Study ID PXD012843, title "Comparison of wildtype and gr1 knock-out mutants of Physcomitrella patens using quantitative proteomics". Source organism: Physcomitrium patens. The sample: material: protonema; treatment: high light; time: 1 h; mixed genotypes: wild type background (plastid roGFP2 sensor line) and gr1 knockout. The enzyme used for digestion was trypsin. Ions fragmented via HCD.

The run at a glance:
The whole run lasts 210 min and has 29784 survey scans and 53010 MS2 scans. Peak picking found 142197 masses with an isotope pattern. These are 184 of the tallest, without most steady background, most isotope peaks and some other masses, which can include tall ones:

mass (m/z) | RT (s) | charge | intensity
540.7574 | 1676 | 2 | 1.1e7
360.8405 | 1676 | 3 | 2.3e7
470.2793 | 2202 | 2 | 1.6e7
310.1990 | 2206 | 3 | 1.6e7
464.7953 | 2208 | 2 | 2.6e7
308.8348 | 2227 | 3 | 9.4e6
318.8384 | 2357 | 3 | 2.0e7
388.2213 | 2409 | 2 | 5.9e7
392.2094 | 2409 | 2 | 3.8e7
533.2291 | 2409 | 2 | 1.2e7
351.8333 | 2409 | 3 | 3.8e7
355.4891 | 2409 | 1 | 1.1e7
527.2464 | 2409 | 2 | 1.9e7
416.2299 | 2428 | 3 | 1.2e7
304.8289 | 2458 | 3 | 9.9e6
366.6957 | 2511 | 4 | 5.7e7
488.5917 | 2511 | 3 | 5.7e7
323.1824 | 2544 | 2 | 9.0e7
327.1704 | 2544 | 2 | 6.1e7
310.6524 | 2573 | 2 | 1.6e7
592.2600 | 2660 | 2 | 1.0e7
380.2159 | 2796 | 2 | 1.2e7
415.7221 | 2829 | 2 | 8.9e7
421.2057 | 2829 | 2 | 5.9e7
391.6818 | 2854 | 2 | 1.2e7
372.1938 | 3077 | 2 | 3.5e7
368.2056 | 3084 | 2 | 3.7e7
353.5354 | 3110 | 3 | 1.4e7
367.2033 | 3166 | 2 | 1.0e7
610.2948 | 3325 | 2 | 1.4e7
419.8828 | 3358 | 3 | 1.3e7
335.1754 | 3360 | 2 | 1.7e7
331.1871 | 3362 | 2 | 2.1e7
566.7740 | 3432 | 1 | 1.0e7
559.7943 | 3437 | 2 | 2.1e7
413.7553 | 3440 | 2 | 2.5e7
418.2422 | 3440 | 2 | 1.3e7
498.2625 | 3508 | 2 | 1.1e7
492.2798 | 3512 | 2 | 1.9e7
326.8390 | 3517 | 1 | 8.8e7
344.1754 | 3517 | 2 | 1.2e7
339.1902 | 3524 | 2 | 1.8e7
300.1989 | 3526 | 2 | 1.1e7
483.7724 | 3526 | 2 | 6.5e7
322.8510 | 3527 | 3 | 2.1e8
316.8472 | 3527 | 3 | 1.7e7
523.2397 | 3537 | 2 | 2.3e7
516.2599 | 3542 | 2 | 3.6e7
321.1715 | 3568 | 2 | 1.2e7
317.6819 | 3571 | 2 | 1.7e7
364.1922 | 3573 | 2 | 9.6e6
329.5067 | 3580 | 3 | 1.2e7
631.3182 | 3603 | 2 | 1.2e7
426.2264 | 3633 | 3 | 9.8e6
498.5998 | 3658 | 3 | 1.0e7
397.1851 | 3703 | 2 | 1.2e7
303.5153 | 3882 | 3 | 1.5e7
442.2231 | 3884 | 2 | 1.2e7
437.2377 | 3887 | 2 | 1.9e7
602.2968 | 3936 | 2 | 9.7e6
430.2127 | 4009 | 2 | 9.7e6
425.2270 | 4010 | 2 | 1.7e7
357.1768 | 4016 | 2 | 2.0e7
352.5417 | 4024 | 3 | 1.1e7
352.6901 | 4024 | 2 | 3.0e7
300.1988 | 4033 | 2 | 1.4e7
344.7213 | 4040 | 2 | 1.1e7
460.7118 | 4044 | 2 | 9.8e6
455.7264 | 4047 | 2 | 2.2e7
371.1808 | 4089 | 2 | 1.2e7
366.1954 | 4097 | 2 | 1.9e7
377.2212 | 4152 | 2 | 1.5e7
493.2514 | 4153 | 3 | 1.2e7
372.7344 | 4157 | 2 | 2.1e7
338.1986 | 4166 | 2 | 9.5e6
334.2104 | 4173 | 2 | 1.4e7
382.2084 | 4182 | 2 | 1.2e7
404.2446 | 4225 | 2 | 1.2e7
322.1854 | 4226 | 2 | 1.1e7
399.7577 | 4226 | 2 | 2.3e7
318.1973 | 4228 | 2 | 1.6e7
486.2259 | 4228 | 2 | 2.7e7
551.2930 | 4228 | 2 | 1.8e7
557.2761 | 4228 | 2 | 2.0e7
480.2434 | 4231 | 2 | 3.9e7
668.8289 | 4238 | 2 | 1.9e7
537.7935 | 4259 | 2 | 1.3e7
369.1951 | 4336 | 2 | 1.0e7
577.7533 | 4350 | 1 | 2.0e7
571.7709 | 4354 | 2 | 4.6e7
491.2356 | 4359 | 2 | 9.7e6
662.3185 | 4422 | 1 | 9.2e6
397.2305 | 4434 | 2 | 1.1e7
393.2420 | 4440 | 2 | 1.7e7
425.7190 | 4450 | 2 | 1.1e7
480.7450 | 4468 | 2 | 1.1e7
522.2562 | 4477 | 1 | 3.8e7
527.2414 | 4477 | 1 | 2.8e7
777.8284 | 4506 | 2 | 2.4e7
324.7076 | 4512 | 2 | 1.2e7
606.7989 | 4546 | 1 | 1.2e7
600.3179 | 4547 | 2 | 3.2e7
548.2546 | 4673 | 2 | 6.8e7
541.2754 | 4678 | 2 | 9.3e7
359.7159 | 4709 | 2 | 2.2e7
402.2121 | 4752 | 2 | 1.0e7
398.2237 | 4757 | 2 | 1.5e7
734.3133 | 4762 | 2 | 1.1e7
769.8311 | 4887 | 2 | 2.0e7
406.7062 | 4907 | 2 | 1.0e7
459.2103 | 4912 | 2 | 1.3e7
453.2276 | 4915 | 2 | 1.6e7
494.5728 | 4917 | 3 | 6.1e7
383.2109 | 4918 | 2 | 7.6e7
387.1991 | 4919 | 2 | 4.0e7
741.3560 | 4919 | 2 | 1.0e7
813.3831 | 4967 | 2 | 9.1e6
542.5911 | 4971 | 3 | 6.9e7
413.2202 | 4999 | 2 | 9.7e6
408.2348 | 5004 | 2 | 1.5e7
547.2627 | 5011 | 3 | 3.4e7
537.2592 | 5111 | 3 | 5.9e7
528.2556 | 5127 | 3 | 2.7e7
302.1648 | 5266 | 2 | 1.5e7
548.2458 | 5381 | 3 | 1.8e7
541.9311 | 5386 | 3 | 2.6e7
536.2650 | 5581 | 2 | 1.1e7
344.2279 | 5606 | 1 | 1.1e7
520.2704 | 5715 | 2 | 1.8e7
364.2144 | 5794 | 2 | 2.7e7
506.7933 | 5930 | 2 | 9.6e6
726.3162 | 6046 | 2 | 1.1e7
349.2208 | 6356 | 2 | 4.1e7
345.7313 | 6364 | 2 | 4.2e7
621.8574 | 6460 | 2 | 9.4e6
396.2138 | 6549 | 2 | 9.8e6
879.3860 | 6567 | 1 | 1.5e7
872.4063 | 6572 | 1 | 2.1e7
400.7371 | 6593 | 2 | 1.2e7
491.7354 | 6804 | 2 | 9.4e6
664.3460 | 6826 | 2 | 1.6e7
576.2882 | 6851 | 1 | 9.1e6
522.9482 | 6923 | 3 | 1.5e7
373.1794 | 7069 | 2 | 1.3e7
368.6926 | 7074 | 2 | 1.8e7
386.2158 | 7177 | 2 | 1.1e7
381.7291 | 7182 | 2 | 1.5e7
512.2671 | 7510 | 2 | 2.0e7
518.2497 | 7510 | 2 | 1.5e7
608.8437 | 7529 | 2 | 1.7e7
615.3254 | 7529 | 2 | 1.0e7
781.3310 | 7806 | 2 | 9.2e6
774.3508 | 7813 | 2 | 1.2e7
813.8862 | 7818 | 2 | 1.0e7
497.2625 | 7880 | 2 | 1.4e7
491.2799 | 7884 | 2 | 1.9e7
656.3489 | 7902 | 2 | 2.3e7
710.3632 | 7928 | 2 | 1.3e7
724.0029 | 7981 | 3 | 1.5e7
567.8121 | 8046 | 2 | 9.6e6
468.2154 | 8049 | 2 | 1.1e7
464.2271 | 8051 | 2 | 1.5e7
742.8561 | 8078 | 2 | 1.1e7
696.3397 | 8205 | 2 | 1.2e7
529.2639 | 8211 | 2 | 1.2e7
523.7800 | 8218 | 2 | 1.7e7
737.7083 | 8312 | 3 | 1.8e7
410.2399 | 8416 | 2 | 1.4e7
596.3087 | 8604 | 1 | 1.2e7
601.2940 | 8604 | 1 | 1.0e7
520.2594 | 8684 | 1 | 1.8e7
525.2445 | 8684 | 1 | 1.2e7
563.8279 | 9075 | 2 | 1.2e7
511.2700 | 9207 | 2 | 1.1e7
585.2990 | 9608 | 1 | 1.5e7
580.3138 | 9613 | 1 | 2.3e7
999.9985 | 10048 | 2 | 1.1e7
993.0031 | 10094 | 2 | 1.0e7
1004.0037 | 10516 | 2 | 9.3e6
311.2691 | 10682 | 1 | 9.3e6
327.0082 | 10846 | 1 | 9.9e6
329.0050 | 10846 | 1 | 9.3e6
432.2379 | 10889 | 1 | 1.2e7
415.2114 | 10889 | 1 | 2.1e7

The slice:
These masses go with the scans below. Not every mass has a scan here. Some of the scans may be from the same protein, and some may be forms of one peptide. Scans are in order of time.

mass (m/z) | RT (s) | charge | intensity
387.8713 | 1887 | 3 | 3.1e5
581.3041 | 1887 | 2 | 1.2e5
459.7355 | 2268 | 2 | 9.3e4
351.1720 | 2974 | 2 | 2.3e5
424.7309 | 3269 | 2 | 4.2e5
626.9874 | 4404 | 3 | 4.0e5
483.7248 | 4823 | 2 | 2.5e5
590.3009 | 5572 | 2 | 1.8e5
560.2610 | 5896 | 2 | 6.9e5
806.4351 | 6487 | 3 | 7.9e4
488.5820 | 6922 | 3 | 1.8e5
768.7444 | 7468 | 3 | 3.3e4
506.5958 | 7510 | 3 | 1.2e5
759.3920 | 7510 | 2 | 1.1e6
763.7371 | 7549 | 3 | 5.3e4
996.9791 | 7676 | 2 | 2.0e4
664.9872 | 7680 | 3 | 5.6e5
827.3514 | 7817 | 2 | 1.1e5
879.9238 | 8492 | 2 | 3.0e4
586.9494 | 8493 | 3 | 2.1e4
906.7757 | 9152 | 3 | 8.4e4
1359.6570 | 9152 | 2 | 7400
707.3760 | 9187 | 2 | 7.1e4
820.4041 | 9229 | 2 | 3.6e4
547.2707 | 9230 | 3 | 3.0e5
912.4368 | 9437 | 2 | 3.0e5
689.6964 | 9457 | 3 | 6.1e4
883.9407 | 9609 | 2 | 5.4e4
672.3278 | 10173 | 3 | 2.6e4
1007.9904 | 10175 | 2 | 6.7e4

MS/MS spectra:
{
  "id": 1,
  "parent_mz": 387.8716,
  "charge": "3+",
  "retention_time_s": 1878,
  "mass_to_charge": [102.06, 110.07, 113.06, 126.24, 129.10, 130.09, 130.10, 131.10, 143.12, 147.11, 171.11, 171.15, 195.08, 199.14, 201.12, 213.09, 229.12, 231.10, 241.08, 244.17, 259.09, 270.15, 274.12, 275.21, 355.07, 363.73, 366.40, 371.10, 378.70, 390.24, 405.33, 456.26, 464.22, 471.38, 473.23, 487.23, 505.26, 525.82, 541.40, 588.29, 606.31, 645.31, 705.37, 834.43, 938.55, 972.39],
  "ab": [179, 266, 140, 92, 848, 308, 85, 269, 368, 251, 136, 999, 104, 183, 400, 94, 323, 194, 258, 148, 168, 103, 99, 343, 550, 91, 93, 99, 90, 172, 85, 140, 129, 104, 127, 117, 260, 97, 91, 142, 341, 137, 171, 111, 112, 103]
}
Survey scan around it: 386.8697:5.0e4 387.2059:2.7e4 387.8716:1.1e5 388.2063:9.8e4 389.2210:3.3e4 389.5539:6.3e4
Putative peptide: VVEEVTDDKK
Assignment confidence: 0.99
From: peptidylprolyl isomerase (LOC112296124, A0A7I4BKQ2)
Peak labels:
y(1) 147.11
y(2) 275.21
y(3) 390.24
y(4) 505.26
y(5) 606.31
y(6) 705.37
y(7) 834.43
b(2) 199.14
y(1)-18 129.10
y(1)-17 130.09
y(5)-18 588.29
y(8)-18^2+ 473.23
a(2) 171.15
imm E 102.06

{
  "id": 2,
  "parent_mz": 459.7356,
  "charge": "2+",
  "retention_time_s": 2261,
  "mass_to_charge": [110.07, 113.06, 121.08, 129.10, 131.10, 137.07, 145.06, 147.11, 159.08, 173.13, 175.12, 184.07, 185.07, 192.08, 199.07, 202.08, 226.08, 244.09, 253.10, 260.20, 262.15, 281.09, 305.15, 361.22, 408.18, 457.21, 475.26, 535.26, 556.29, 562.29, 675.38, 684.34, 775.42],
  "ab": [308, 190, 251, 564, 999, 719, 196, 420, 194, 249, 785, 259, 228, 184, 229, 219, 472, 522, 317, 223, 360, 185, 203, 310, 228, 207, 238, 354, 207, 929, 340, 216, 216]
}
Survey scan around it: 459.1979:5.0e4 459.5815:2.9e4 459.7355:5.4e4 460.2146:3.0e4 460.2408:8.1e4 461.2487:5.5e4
Putative peptide: ENISNVSR
Assignment confidence: 0.99
From: Eukaryotic translation initiation factor 3 subunit M (LOC112291821, A0A2K1JI98)
Peak labels:
y(1) 175.12
y(2) 262.15
y(3) 361.22
y(4) 475.26
y(5) 562.29
y(6) 675.38
b(2) 244.09
b(2)-18 226.08

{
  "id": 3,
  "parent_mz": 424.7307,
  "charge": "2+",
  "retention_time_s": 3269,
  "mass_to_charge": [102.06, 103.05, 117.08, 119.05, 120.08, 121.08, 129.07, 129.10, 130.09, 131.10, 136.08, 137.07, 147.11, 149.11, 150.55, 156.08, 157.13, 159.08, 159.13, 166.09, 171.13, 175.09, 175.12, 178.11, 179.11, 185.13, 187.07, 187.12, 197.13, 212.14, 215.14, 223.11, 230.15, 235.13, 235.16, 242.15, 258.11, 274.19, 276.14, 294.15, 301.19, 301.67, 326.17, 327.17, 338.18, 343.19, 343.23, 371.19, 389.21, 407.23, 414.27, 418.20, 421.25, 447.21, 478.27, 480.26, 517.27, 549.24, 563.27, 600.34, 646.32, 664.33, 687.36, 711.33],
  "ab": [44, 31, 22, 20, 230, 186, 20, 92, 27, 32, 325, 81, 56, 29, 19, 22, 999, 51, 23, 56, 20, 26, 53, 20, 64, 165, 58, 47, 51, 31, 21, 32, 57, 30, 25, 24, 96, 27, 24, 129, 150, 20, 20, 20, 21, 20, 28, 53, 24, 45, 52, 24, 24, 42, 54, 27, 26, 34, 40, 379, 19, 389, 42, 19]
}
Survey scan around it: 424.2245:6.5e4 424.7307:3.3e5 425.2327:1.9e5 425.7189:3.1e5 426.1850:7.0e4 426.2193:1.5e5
Putative peptide: AIGEALM(+15.99)K
Assignment confidence: 0.99
From: Serine hydroxymethyltransferase (LOC112292574, A9TQS1)
Peak labels:
y(1) 147.11
y(2) 294.15
y(3) 407.23
y(4) 478.27
y(6) 664.33
y(7)^2+ 389.21
b(2) 185.13
b(3) 242.15
b(4) 371.19
y(1)-18 129.10
y(1)-17 130.09
y(2)-64 230.15
y(2)-18 276.14
y(3)-64 343.23
y(4)-64 414.27
y(6)-64 600.34
y(6)-18 646.32
a(2) 157.13
a(4) 343.19
internal GE-28 159.08
internal GE 187.07
internal GEA 258.11
imm E 102.06

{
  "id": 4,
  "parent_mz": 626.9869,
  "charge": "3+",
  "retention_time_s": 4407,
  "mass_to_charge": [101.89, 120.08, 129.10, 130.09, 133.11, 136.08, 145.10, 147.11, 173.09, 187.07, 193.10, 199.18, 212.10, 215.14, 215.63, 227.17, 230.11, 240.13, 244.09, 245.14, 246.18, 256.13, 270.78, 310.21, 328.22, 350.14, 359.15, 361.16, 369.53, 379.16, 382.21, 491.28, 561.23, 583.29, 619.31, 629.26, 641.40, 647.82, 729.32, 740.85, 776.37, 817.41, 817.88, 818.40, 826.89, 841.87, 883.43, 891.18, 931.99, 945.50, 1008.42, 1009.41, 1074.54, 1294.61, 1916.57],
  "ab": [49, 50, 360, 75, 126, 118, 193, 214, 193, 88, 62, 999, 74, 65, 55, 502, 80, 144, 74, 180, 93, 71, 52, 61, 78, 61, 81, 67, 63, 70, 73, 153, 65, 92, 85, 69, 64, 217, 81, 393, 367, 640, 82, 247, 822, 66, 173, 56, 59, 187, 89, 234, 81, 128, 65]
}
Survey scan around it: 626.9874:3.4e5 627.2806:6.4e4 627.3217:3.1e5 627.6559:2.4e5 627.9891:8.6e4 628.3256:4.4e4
Putative peptide: ILTAGEGYEKPNDGSTVK
Assignment confidence: 0.99
From: peptidylprolyl isomerase (LOC112296124, A0A7I4BKQ2)
Peak labels:
y(1) 147.11
y(2) 246.18
y(5) 491.28
y(8) 817.41
y(9) 945.50
y(10) 1074.54
y(11)^2+ 619.31
y(12) 1294.61
y(12)^2+ 647.82
y(14)^2+ 740.85
y(15)^2+ 776.37
y(16)^2+ 826.89
y(17)^2+ 883.43
b(2) 227.17
b(3) 328.22
y(1)-18 129.10
y(1)-17 130.09
y(16)-18^2+ 817.88
b(3)-18 310.21
a(2) 199.18
internal TA-28 145.10
internal TA 173.09
internal GE 187.07
internal PN 212.10
internal LT 215.14
internal TAG 230.11
internal GEG 244.09
internal TAGE 359.15
imm Y 136.08

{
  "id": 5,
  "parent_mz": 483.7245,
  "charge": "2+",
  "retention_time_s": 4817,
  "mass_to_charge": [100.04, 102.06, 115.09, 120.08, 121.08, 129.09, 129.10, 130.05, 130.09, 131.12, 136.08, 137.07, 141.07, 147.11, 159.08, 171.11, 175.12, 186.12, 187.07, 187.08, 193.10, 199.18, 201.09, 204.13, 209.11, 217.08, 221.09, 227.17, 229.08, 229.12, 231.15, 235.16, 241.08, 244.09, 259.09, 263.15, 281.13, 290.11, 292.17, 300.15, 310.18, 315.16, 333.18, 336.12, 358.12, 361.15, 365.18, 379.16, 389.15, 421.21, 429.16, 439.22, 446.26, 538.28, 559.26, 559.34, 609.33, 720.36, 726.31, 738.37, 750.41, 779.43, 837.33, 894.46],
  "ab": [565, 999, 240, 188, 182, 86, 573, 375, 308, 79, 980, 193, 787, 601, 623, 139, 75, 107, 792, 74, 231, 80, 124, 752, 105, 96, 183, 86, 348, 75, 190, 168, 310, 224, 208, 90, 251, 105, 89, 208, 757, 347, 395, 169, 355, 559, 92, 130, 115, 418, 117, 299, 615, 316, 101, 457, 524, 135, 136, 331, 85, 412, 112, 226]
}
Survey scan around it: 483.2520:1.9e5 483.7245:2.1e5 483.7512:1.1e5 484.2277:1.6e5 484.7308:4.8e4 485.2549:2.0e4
Putative peptide: (+42.01)-GEEAVEYK
Assignment confidence: 0.99
From: Serine hydroxymethyltransferase (LOC112292574, A9TQS1)
Peak labels:
y(1) 147.11
y(2) 310.18
y(3) 439.22
y(4) 538.28
y(5) 609.33
y(6) 738.37
b(1) 100.04
b(2) 229.08
b(3) 358.12
b(4) 429.16
y(1)-18 129.10
y(1)-17 130.09
y(2)-18 292.17
y(3)-18 421.21
y(6)-18 720.36
a(2) 201.09
internal EAV 300.15
imm E 102.06
imm Y 136.08
Likely interfering peptide: ADGYILEGK (2+, m/z 483.25): b(2) 187.07, y(2) 204.13, b(3) 244.09, y(3) 333.18, y(4) 446.26, y(5) 559.34, y(7) 779.43, y(8) 894.46

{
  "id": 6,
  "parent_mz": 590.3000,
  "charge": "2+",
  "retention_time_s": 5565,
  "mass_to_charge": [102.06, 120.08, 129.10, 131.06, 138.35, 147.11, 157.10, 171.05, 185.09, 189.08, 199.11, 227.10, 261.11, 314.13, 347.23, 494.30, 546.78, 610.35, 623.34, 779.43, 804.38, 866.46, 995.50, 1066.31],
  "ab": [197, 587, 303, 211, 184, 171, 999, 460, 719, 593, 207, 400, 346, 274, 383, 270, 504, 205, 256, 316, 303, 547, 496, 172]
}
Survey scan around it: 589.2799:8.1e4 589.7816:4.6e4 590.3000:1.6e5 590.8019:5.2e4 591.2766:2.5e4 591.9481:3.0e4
Putative peptide: SPESGVEFTVK
Assignment confidence: 0.99
From: peptidylprolyl isomerase (LOC112296124, A0A7I4BKQ2)
Peak labels:
y(1) 147.11
y(3) 347.23
y(4) 494.30
y(5) 623.34
y(7) 779.43
y(8) 866.46
y(9) 995.50
y(10)^2+ 546.78
b(2) 185.09
b(3) 314.13
y(1)-18 129.10
a(2) 157.10
internal PE-28 199.11
internal PE 227.10
imm E 102.06
imm F 120.08

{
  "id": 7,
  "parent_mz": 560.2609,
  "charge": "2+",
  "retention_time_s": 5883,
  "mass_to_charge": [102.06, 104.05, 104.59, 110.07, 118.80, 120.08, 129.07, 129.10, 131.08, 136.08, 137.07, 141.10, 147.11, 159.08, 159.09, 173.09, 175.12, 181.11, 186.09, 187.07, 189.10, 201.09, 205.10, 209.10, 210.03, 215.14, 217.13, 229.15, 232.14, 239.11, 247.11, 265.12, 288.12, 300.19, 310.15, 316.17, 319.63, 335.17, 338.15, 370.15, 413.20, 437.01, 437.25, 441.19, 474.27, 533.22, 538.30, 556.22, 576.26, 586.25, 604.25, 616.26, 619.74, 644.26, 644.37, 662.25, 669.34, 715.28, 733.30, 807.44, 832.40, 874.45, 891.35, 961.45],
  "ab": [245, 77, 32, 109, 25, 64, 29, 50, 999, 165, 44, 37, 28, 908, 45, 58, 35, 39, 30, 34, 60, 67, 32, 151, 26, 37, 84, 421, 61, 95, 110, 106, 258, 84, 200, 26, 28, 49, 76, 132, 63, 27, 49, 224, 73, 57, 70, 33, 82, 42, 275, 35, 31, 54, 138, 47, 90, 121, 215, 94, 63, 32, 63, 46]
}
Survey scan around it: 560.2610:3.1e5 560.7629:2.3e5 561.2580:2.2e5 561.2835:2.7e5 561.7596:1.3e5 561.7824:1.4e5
Putative peptide: SAEYMTHAPL
Assignment confidence: 0.99
From: Photosystem II CP43 reaction center protein (psbC, Q6YXN9)
Peak labels:
y(2) 229.15
y(3) 300.19
y(4) 437.25
y(5) 538.30
y(6) 669.34
y(6)^2+ 335.17
y(7) 832.40
y(8) 961.45
b(2) 159.08
b(3) 288.12
b(8) 891.35
a(2) 131.08
internal AE-28 173.09
internal HA-28 181.11
internal AE 201.09
internal HA 209.10
internal TH 239.11
internal THA 310.15
internal MTH 370.15
internal MTHA 441.19
internal YMTH 533.22
imm E 102.06
imm M 104.05
imm H 110.07
imm Y 136.08

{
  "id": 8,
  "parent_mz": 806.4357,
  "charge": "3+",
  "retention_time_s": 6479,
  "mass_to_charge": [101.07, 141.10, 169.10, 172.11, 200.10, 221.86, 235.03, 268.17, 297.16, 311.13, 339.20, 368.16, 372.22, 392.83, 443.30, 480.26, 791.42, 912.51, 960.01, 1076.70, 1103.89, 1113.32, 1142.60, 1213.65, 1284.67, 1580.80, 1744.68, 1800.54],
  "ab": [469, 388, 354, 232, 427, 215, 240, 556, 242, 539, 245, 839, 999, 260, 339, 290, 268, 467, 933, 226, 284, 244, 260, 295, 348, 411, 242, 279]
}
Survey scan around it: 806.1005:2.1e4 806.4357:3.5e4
Putative peptide: QAQGIPAVAPAQAAETPVSDAPAKK selected as M+1
Assignment confidence: 0.90
From: a variant or close relative of Ribosomal protein L19 (LOC112277606, A9S5S6)
Peak labels:
y(4) 443.30
y(9) 912.51
y(11) 1142.60
y(12) 1213.65
y(13) 1284.67
y(16) 1580.80
y(20)^2+ 960.01
b(2) 200.10
b(3)-17 311.13
b(4)-17 368.16
b(5)-18 480.26
a(1) 101.07
a(2) 172.11
internal PA-28 141.10
internal PA 169.10
internal GIP 268.17
internal PAQ 297.16
internal GIPA 339.20

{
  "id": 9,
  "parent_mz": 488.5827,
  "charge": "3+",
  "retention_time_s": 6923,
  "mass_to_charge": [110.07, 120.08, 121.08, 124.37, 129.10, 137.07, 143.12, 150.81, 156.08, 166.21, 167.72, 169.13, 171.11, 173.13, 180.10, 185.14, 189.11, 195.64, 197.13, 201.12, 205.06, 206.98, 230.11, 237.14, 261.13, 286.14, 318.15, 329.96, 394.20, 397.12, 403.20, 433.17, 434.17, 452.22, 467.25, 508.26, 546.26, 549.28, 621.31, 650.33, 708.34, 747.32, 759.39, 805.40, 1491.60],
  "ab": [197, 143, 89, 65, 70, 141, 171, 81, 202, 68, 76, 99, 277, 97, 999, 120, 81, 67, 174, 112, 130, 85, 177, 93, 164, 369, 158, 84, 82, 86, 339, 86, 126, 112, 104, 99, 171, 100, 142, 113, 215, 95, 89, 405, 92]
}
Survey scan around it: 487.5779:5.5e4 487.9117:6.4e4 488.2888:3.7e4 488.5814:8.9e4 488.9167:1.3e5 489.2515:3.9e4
Putative peptide: IM(+15.99)GLDLPSGGHLTH
Assignment confidence: 0.99
From: Serine hydroxymethyltransferase (LOC112292574, A9TQS1)
Peak labels:
y(1) 156.08
y(6) 621.31
y(7) 708.34
y(8) 805.40
y(8)^2+ 403.20
b(2) 261.13
b(3) 318.15
b(5) 546.26
y(8)-18^2+ 394.20
y(10)-18^2+ 508.26
b(2)-64 197.13
p-64^3+ 467.25
internal GLD 286.14
internal M(+15.99)GLD 433.17
internal PSGGHL 549.28
imm H 110.07

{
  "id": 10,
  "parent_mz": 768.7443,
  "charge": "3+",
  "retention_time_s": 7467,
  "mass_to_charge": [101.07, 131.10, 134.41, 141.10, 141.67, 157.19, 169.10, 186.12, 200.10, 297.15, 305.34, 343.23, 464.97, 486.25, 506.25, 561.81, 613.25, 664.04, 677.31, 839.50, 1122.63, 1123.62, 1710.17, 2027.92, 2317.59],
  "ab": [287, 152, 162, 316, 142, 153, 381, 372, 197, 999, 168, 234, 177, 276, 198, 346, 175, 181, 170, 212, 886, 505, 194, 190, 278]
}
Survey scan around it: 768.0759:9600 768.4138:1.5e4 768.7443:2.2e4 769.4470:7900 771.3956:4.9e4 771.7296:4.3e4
Putative peptide: QAQGISEVAPAQPADAPVSAAPVK selected as M+2
Assignment confidence: 0.60
Not ruled out: other 0.40
From: Ribosomal protein L19 (LOC112277606, A9S5S6), if the peptide is right
Peak labels:
y(3) 343.23
y(9) 839.50
y(12) 1122.63
y(12)^2+ 561.81
b(2) 200.10
a(1) 101.07
internal PAQ 297.15

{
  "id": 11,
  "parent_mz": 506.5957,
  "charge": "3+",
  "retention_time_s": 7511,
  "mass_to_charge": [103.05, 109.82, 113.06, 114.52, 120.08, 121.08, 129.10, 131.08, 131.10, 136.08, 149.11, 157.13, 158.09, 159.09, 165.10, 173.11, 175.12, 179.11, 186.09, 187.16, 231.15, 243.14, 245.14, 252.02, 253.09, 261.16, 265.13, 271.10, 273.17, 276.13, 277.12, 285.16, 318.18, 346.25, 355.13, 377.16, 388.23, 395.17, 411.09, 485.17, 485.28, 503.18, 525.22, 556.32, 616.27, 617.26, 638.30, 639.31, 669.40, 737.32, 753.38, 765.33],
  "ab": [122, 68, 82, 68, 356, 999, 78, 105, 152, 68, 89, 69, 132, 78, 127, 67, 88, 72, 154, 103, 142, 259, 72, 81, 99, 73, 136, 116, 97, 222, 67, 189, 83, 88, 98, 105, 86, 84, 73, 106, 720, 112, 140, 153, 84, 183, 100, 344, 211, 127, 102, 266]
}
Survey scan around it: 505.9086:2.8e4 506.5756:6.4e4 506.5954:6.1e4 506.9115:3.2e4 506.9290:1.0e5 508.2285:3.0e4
Putative peptide: NAVFGDSSALAPGGVR
Assignment confidence: 0.90
From: Serine hydroxymethyltransferase (LOC112292574, A9TQS1)
Peak labels:
y(1) 175.12
y(4) 388.23
y(5) 485.28
y(5)^2+ 243.14
y(6) 556.32
y(7) 669.40
b(2) 186.09
b(3) 285.16
a(2) 158.09
internal AVF 318.18
imm F 120.08

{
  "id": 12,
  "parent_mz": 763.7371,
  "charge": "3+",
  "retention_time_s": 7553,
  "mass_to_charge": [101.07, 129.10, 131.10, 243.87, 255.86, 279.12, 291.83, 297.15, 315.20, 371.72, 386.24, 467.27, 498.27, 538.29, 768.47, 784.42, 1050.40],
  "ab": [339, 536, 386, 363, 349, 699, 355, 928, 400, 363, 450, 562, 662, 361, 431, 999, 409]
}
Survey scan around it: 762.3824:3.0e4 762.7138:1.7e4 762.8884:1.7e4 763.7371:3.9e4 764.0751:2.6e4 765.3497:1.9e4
Putative peptide: QAQGIPAVAPAQAAETPVSDAPAK selected as M+1
Assignment confidence: 0.60
Not ruled out: other 0.40
From: a variant or close relative of Ribosomal protein L19 (LOC112277606, A9S5S6), if the peptide is right
Peak labels:
y(3) 315.20
y(4) 386.24
y(8) 784.42
b(5) 498.27
y(1)-18 129.10
a(1) 101.07
internal PAQ 297.15

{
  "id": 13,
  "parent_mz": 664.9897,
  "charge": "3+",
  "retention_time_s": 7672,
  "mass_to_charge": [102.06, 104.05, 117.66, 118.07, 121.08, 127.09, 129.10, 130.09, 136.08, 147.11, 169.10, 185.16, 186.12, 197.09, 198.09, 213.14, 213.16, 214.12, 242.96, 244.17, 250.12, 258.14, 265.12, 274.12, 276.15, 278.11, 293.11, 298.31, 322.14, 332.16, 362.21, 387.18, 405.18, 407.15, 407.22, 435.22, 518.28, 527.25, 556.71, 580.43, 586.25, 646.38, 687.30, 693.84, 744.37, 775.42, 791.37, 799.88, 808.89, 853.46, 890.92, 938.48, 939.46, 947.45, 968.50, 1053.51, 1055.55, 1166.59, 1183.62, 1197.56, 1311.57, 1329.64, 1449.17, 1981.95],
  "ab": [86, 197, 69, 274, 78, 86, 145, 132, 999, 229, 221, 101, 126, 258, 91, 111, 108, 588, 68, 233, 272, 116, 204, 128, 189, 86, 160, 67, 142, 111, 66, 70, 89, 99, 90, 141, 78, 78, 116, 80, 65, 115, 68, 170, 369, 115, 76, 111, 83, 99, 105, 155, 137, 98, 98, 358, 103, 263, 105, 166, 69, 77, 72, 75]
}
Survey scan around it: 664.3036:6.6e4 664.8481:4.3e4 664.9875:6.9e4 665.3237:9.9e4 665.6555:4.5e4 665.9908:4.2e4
Putative peptide: VNYETGYIDYEKLEEK
Assignment confidence: 0.99
From: Serine hydroxymethyltransferase (LOC112292574, A9TQS1)
Peak labels:
y(1) 147.11
y(2) 276.15
y(4) 518.28
y(5) 646.38
y(6) 775.42
y(7) 938.48
y(8) 1053.51
y(8)^2+ 527.25
y(9) 1166.59
y(10) 1329.64
y(11)^2+ 693.84
y(12)^2+ 744.37
y(13)^2+ 808.89
y(15)^2+ 947.45
b(2) 214.12
y(1)-18 129.10
y(1)-17 130.09
y(2)-18 258.14
y(3)-18 387.18
y(13)-18^2+ 799.88
b(2)-17 197.09
a(2) 186.12
internal NY-28 250.12
internal YE-28 265.12
internal NY 278.11
internal YE 293.11
internal TGY 322.14
internal NYE 407.15
internal TGYI 435.22
imm E 102.06
imm Y 136.08

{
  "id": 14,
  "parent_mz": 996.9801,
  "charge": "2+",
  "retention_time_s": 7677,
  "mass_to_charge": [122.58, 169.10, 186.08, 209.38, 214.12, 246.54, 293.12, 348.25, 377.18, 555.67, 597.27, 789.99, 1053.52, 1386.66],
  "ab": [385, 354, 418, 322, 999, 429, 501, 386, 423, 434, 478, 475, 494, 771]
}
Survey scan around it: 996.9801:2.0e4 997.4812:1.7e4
Putative peptide: VNYETGYIDYEKLEEK
Assignment confidence: 0.90
From: Serine hydroxymethyltransferase (LOC112292574, A9TQS1)
Peak labels:
y(8) 1053.52
y(11) 1386.66
b(2) 214.12
b(3) 377.18

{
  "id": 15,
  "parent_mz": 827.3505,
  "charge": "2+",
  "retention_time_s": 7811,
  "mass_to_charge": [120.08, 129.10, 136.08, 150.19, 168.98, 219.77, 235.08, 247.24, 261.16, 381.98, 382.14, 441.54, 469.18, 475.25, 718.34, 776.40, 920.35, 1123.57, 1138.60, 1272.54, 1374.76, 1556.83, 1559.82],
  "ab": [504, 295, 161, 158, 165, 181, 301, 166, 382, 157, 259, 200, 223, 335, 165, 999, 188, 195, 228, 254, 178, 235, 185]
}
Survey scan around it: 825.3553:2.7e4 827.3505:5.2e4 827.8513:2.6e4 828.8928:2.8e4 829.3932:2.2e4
Putative peptide: FSM(+15.99)SFDM(+15.99)PGFDVNK
Assignment confidence: 0.90
From: Serine hydroxymethyltransferase (LOC112292574, A9TQS1)
Peak labels:
y(2) 261.16
y(4) 475.25
y(7) 776.40
y(11) 1272.54
b(3) 382.14
b(4) 469.18
y(1)-18 129.10
internal SM(+15.99) 235.08
imm F 120.08

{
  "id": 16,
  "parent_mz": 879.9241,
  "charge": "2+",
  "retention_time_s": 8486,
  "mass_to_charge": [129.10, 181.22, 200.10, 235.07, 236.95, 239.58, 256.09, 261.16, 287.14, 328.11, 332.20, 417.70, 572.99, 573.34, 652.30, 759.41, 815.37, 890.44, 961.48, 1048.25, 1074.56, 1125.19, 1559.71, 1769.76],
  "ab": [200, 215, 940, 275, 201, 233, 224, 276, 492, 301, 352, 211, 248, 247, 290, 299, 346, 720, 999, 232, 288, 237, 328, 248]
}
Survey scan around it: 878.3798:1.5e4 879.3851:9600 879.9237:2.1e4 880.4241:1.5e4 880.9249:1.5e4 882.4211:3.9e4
Putative peptide: AQSPDDALAMADQIANK
Assignment confidence: 0.99
From: Eukaryotic translation initiation factor 3 subunit M (LOC112291821, A0A2K1JI98)
Peak labels:
y(2) 261.16
y(3) 332.20
y(5) 573.34
y(7) 759.41
y(8) 890.44
y(9) 961.48
y(10) 1074.56
y(15) 1559.71
b(2) 200.10
b(3) 287.14
y(1)-18 129.10
internal PDD 328.11

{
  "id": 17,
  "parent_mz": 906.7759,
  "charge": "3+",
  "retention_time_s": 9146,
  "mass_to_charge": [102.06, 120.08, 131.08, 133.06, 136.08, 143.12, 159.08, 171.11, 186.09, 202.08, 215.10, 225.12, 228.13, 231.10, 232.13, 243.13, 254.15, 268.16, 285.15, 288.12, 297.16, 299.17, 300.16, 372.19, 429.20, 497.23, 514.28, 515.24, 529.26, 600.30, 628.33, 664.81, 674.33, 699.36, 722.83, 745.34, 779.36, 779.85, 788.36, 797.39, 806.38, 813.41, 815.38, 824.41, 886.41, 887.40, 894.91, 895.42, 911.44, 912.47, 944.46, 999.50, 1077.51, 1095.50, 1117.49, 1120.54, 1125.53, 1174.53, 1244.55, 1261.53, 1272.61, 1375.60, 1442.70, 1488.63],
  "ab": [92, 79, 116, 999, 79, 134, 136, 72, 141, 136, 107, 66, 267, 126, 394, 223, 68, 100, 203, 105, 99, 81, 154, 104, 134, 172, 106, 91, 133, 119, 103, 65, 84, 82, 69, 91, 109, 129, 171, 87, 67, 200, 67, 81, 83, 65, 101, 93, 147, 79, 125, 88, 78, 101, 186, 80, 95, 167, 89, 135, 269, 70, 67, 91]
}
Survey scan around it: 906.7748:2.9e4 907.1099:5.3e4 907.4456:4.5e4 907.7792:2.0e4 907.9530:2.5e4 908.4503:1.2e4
Putative peptide: SAEYM(+15.99)THAPLGSLNSVGGVATEINAVN
Assignment confidence: 0.90
From: Photosystem II CP43 reaction center protein (psbC, Q6YXN9)
Peak labels:
y(1) 133.06
y(2) 232.13
b(2) 159.08
b(3) 288.12
b(10) 1117.49
b(11) 1174.53
b(12) 1261.53
b(15)^2+ 788.36
b(18)^2+ 894.91
b(19)^2+ 944.46
y(2)-17 215.10
y(3)-18 285.15
y(8)-18 813.41
y(9)-18 912.47
b(15)-18^2+ 779.36
b(15)-17^2+ 779.85
b(18)-17^2+ 886.41
a(2) 131.08
internal LG-28 143.12
internal LG 171.11
internal NA 186.09
internal NS 202.08
internal EI-18 225.12
internal LN 228.13
internal TE 231.10
internal EI 243.13
internal PLG 268.16
internal INA 299.17
internal GSLN 372.19
imm E 102.06
imm Y 136.08

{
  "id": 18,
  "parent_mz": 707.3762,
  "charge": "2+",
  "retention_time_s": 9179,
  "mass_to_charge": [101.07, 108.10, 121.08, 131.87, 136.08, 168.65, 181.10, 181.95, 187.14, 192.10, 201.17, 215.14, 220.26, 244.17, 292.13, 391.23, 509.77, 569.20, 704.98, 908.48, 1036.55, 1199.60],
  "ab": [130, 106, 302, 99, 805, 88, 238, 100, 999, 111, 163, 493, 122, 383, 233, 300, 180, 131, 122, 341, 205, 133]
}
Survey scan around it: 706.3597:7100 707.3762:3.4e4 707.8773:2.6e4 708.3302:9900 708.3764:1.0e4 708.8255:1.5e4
Putative peptide: TLYQGDVFVFPK
Assignment confidence: 0.90
From: Germin-like protein (PpGLP2, Q5KSC4)
Peak labels:
y(2) 244.17
y(3) 391.23
y(8) 908.48
y(9) 1036.55
y(10) 1199.60
b(2) 215.14
y(9)-18^2+ 509.77
a(2) 187.14
internal YQ 292.13
imm Q 101.07
imm Y 136.08

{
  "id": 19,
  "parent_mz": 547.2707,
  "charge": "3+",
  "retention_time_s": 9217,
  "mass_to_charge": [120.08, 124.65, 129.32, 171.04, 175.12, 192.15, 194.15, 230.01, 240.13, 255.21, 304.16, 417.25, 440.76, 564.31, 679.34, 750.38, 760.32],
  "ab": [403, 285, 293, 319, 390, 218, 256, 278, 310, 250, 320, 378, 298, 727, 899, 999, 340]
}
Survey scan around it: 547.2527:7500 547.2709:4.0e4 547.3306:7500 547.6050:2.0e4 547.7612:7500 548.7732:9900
Putative peptide: EKDFEQIADFLER
Assignment confidence: 0.99
From: Serine hydroxymethyltransferase (LOC112292574, A9TQS1)
Peak labels:
y(1) 175.12
y(2) 304.16
y(3) 417.25
y(4) 564.31
y(5) 679.34
y(6) 750.38
b(2)-18 240.13
b(6)-17 760.32
imm F 120.08

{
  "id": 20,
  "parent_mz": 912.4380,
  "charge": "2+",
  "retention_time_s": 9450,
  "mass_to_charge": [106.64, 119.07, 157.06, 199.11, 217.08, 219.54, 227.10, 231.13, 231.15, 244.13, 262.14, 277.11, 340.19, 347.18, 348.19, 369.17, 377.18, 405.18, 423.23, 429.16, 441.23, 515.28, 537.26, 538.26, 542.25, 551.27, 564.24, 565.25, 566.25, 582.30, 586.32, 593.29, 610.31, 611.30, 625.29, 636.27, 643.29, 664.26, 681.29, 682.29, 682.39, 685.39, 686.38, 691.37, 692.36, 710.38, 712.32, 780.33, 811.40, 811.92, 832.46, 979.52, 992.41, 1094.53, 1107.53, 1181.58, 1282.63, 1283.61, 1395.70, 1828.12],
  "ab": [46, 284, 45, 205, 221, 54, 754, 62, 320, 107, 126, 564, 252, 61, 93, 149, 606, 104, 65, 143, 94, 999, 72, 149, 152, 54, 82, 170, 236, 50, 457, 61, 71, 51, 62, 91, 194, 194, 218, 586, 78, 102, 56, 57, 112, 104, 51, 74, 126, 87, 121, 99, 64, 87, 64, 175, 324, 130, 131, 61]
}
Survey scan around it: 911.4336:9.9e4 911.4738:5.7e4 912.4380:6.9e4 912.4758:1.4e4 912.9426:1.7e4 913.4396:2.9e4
Putative peptide: SDPELTSDFFVAPGVDK
Assignment confidence: 0.99
From: Germin-like protein (PpGLP2, Q5KSC4)
Peak labels:
y(2) 262.14
y(5) 515.28
y(6) 586.32
y(7) 685.39
y(8) 832.46
y(9) 979.52
y(11) 1181.58
y(12) 1282.63
y(13) 1395.70
y(15)^2+ 811.40
b(4) 429.16
b(5) 542.25
b(6) 643.29
b(9) 992.41
y(2)-18 244.13
y(11)-18^2+ 582.30
b(6)-18 625.29
b(7)-18 712.32
internal PEL 340.19
internal PGVD 369.17
internal PELT 441.23

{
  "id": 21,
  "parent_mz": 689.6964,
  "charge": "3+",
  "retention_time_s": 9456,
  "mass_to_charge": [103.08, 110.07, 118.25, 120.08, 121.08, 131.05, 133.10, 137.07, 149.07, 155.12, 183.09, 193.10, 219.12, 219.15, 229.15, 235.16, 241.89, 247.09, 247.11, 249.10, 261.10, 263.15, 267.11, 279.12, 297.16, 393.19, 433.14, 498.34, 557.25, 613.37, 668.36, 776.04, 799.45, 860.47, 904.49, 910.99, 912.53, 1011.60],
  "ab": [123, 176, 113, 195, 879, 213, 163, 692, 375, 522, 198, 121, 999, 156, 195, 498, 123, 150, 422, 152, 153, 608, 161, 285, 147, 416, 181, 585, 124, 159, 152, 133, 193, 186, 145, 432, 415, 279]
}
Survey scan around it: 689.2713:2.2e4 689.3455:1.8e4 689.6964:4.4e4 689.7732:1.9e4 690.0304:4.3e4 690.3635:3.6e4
Putative peptide: M(+15.99)VTGGTENHLVLWDLRPL
Assignment confidence: 0.90
From: Serine hydroxymethyltransferase (LOC112292574, A9TQS1)
Peak labels:
y(2) 229.15
y(4) 498.34
y(5) 613.37
y(6) 799.45
y(7) 912.53
y(8) 1011.60
y(15)^2+ 860.47
y(16)^2+ 910.99
b(2) 247.11
a(2) 219.12
p-64^3+ 668.36
imm H 110.07

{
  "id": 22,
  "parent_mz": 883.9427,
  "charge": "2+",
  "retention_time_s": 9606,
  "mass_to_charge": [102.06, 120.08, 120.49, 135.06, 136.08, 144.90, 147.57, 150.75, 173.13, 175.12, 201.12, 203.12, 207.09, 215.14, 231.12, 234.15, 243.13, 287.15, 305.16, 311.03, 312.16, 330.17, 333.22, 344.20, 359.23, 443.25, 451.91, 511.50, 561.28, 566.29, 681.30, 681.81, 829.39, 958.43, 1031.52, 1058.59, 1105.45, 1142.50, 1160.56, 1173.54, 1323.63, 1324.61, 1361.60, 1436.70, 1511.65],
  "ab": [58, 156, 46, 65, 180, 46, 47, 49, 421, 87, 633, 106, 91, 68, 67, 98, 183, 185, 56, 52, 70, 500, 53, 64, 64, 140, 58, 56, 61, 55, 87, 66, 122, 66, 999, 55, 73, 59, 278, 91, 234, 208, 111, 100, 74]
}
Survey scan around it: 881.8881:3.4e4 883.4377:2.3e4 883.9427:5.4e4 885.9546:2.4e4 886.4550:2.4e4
Putative peptide: IESLSTM(+15.99)VINSAVDDR selected as M+1
Assignment confidence: 0.40
Not ruled out: other 0.60
From: Kinesin motor domain-containing protein (LOC112283789, A0A2K1KGM5), if the peptide is right
Peak labels:
y(1) 175.12
y(12) 1323.63
y(13) 1436.70
b(2) 243.13
b(3) 330.17
b(4) 443.25
b(3)-18 312.16
a(2) 215.14
imm E 102.06

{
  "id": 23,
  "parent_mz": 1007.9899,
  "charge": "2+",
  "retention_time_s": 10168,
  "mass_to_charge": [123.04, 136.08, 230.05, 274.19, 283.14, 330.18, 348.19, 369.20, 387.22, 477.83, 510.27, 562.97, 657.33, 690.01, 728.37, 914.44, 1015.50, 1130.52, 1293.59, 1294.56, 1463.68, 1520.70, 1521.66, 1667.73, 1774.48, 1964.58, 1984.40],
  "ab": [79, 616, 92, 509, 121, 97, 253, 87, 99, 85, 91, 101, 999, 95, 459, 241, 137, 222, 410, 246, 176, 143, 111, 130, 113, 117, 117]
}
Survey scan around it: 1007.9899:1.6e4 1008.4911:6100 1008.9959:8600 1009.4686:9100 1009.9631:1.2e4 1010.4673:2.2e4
Putative peptide: ALYFGGIYDTWAPGGGDVR
Assignment confidence: 0.99
From: Photosystem II CP43 reaction center protein (psbC, Q6YXN9)
Peak labels:
y(2) 274.19
y(7) 657.33
y(8) 728.37
y(9) 914.44
y(10) 1015.50
y(11) 1130.52
y(12) 1293.59
y(14) 1463.68
y(15) 1520.70
b(3) 348.19
b(3)-18 330.18
imm Y 136.08

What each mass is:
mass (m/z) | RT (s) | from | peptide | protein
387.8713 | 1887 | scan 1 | VVEEVTDDKK | peptidylprolyl isomerase (A0A7I4BKQ2)
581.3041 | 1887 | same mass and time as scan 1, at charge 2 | VVEEVTDDKK | peptidylprolyl isomerase (A0A7I4BKQ2)
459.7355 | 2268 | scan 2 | ENISNVSR | Eukaryotic translation initiation factor 3 subunit M (A0A2K1JI98)
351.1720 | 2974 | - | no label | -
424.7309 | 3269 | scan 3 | AIGEALM(+15.99)K | Serine hydroxymethyltransferase (A9TQS1)
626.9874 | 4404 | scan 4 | ILTAGEGYEKPNDGSTVK | peptidylprolyl isomerase (A0A7I4BKQ2)
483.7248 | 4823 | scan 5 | (+42.01)-GEEAVEYK | Serine hydroxymethyltransferase (A9TQS1)
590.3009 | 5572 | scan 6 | SPESGVEFTVK | peptidylprolyl isomerase (A0A7I4BKQ2)
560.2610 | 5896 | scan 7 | SAEYMTHAPL | psbC
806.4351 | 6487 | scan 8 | QAQGIPAVAPAQAAETPVSDAPAKK selected as M+1 | a variant or close relative of Ribosomal protein L19 (A9S5S6)
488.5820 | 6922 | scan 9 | IM(+15.99)GLDLPSGGHLTH | Serine hydroxymethyltransferase (A9TQS1)
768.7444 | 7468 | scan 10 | QAQGISEVAPAQPADAPVSAAPVK selected as M+2 (uncertain) | Ribosomal protein L19 (A9S5S6), if the peptide is right
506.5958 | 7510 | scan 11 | NAVFGDSSALAPGGVR | Serine hydroxymethyltransferase (A9TQS1)
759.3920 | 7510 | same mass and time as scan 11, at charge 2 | NAVFGDSSALAPGGVR | Serine hydroxymethyltransferase (A9TQS1)
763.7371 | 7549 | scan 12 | QAQGIPAVAPAQAAETPVSDAPAK selected as M+1 (uncertain) | a variant or close relative of Ribosomal protein L19 (A9S5S6), if the peptide is right
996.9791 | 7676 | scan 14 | VNYETGYIDYEKLEEK | Serine hydroxymethyltransferase (A9TQS1)
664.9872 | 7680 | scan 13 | VNYETGYIDYEKLEEK | Serine hydroxymethyltransferase (A9TQS1)
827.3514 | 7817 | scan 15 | FSM(+15.99)SFDM(+15.99)PGFDVNK | Serine hydroxymethyltransferase (A9TQS1)
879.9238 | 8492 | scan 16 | AQSPDDALAMADQIANK | Eukaryotic translation initiation factor 3 subunit M (A0A2K1JI98)
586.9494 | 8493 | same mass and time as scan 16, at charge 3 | AQSPDDALAMADQIANK | Eukaryotic translation initiation factor 3 subunit M (A0A2K1JI98)
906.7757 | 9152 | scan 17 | SAEYM(+15.99)THAPLGSLNSVGGVATEINAVN | psbC
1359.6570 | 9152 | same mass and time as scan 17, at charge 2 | SAEYM(+15.99)THAPLGSLNSVGGVATEINAVN | psbC
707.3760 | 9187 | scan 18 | TLYQGDVFVFPK | PpGLP2
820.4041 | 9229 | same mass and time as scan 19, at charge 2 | EKDFEQIADFLER | Serine hydroxymethyltransferase (A9TQS1)
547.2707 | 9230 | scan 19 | EKDFEQIADFLER | Serine hydroxymethyltransferase (A9TQS1)
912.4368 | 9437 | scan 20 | SDPELTSDFFVAPGVDK | PpGLP2
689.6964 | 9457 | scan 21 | M(+15.99)VTGGTENHLVLWDLRPL | Serine hydroxymethyltransferase (A9TQS1)
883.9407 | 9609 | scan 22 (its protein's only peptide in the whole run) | IESLSTM(+15.99)VINSAVDDR selected as M+1 (only a guess) | Kinesin motor domain-containing protein (A0A2K1KGM5), if the peptide is right (rests on one peptide)
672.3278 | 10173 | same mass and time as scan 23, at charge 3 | ALYFGGIYDTWAPGGGDVR | psbC
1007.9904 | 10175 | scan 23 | ALYFGGIYDTWAPGGGDVR | psbC

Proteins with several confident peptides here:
- Scans 1, 4 and 6: 3 peptides of peptidylprolyl isomerase (LOC112296124, A0A7I4BKQ2). These scans cover residues 223-233, 295-304 and 309-326 of its 605 residues.
- Scans 2 and 16: 2 peptides of Eukaryotic translation initiation factor 3 subunit M (LOC112291821, A0A2K1JI98). These scans cover residues 90-106 and 393-400 of its 418 residues.
- Scans 3, 5, 9, 11, 13, 14, 15, 19 and 21: 8 peptides of Serine hydroxymethyltransferase (LOC112292574, A9TQS1). These scans cover residues 2-9, 130-143, 167-182, 330-337, 342-359, 380-395, 408-420 and 459-472 of its 478 residues.
- Scans 7, 17 and 23: 3 peptides of Photosystem II CP43 reaction center protein (psbC, Q6YXN9). These scans cover residues 179-197 and 392-418 of its 473 residues.
- Scans 18 and 20: 2 peptides of Germin-like protein (PpGLP2, Q5KSC4). These scans cover residues 23-39 and 129-140 of its 204 residues.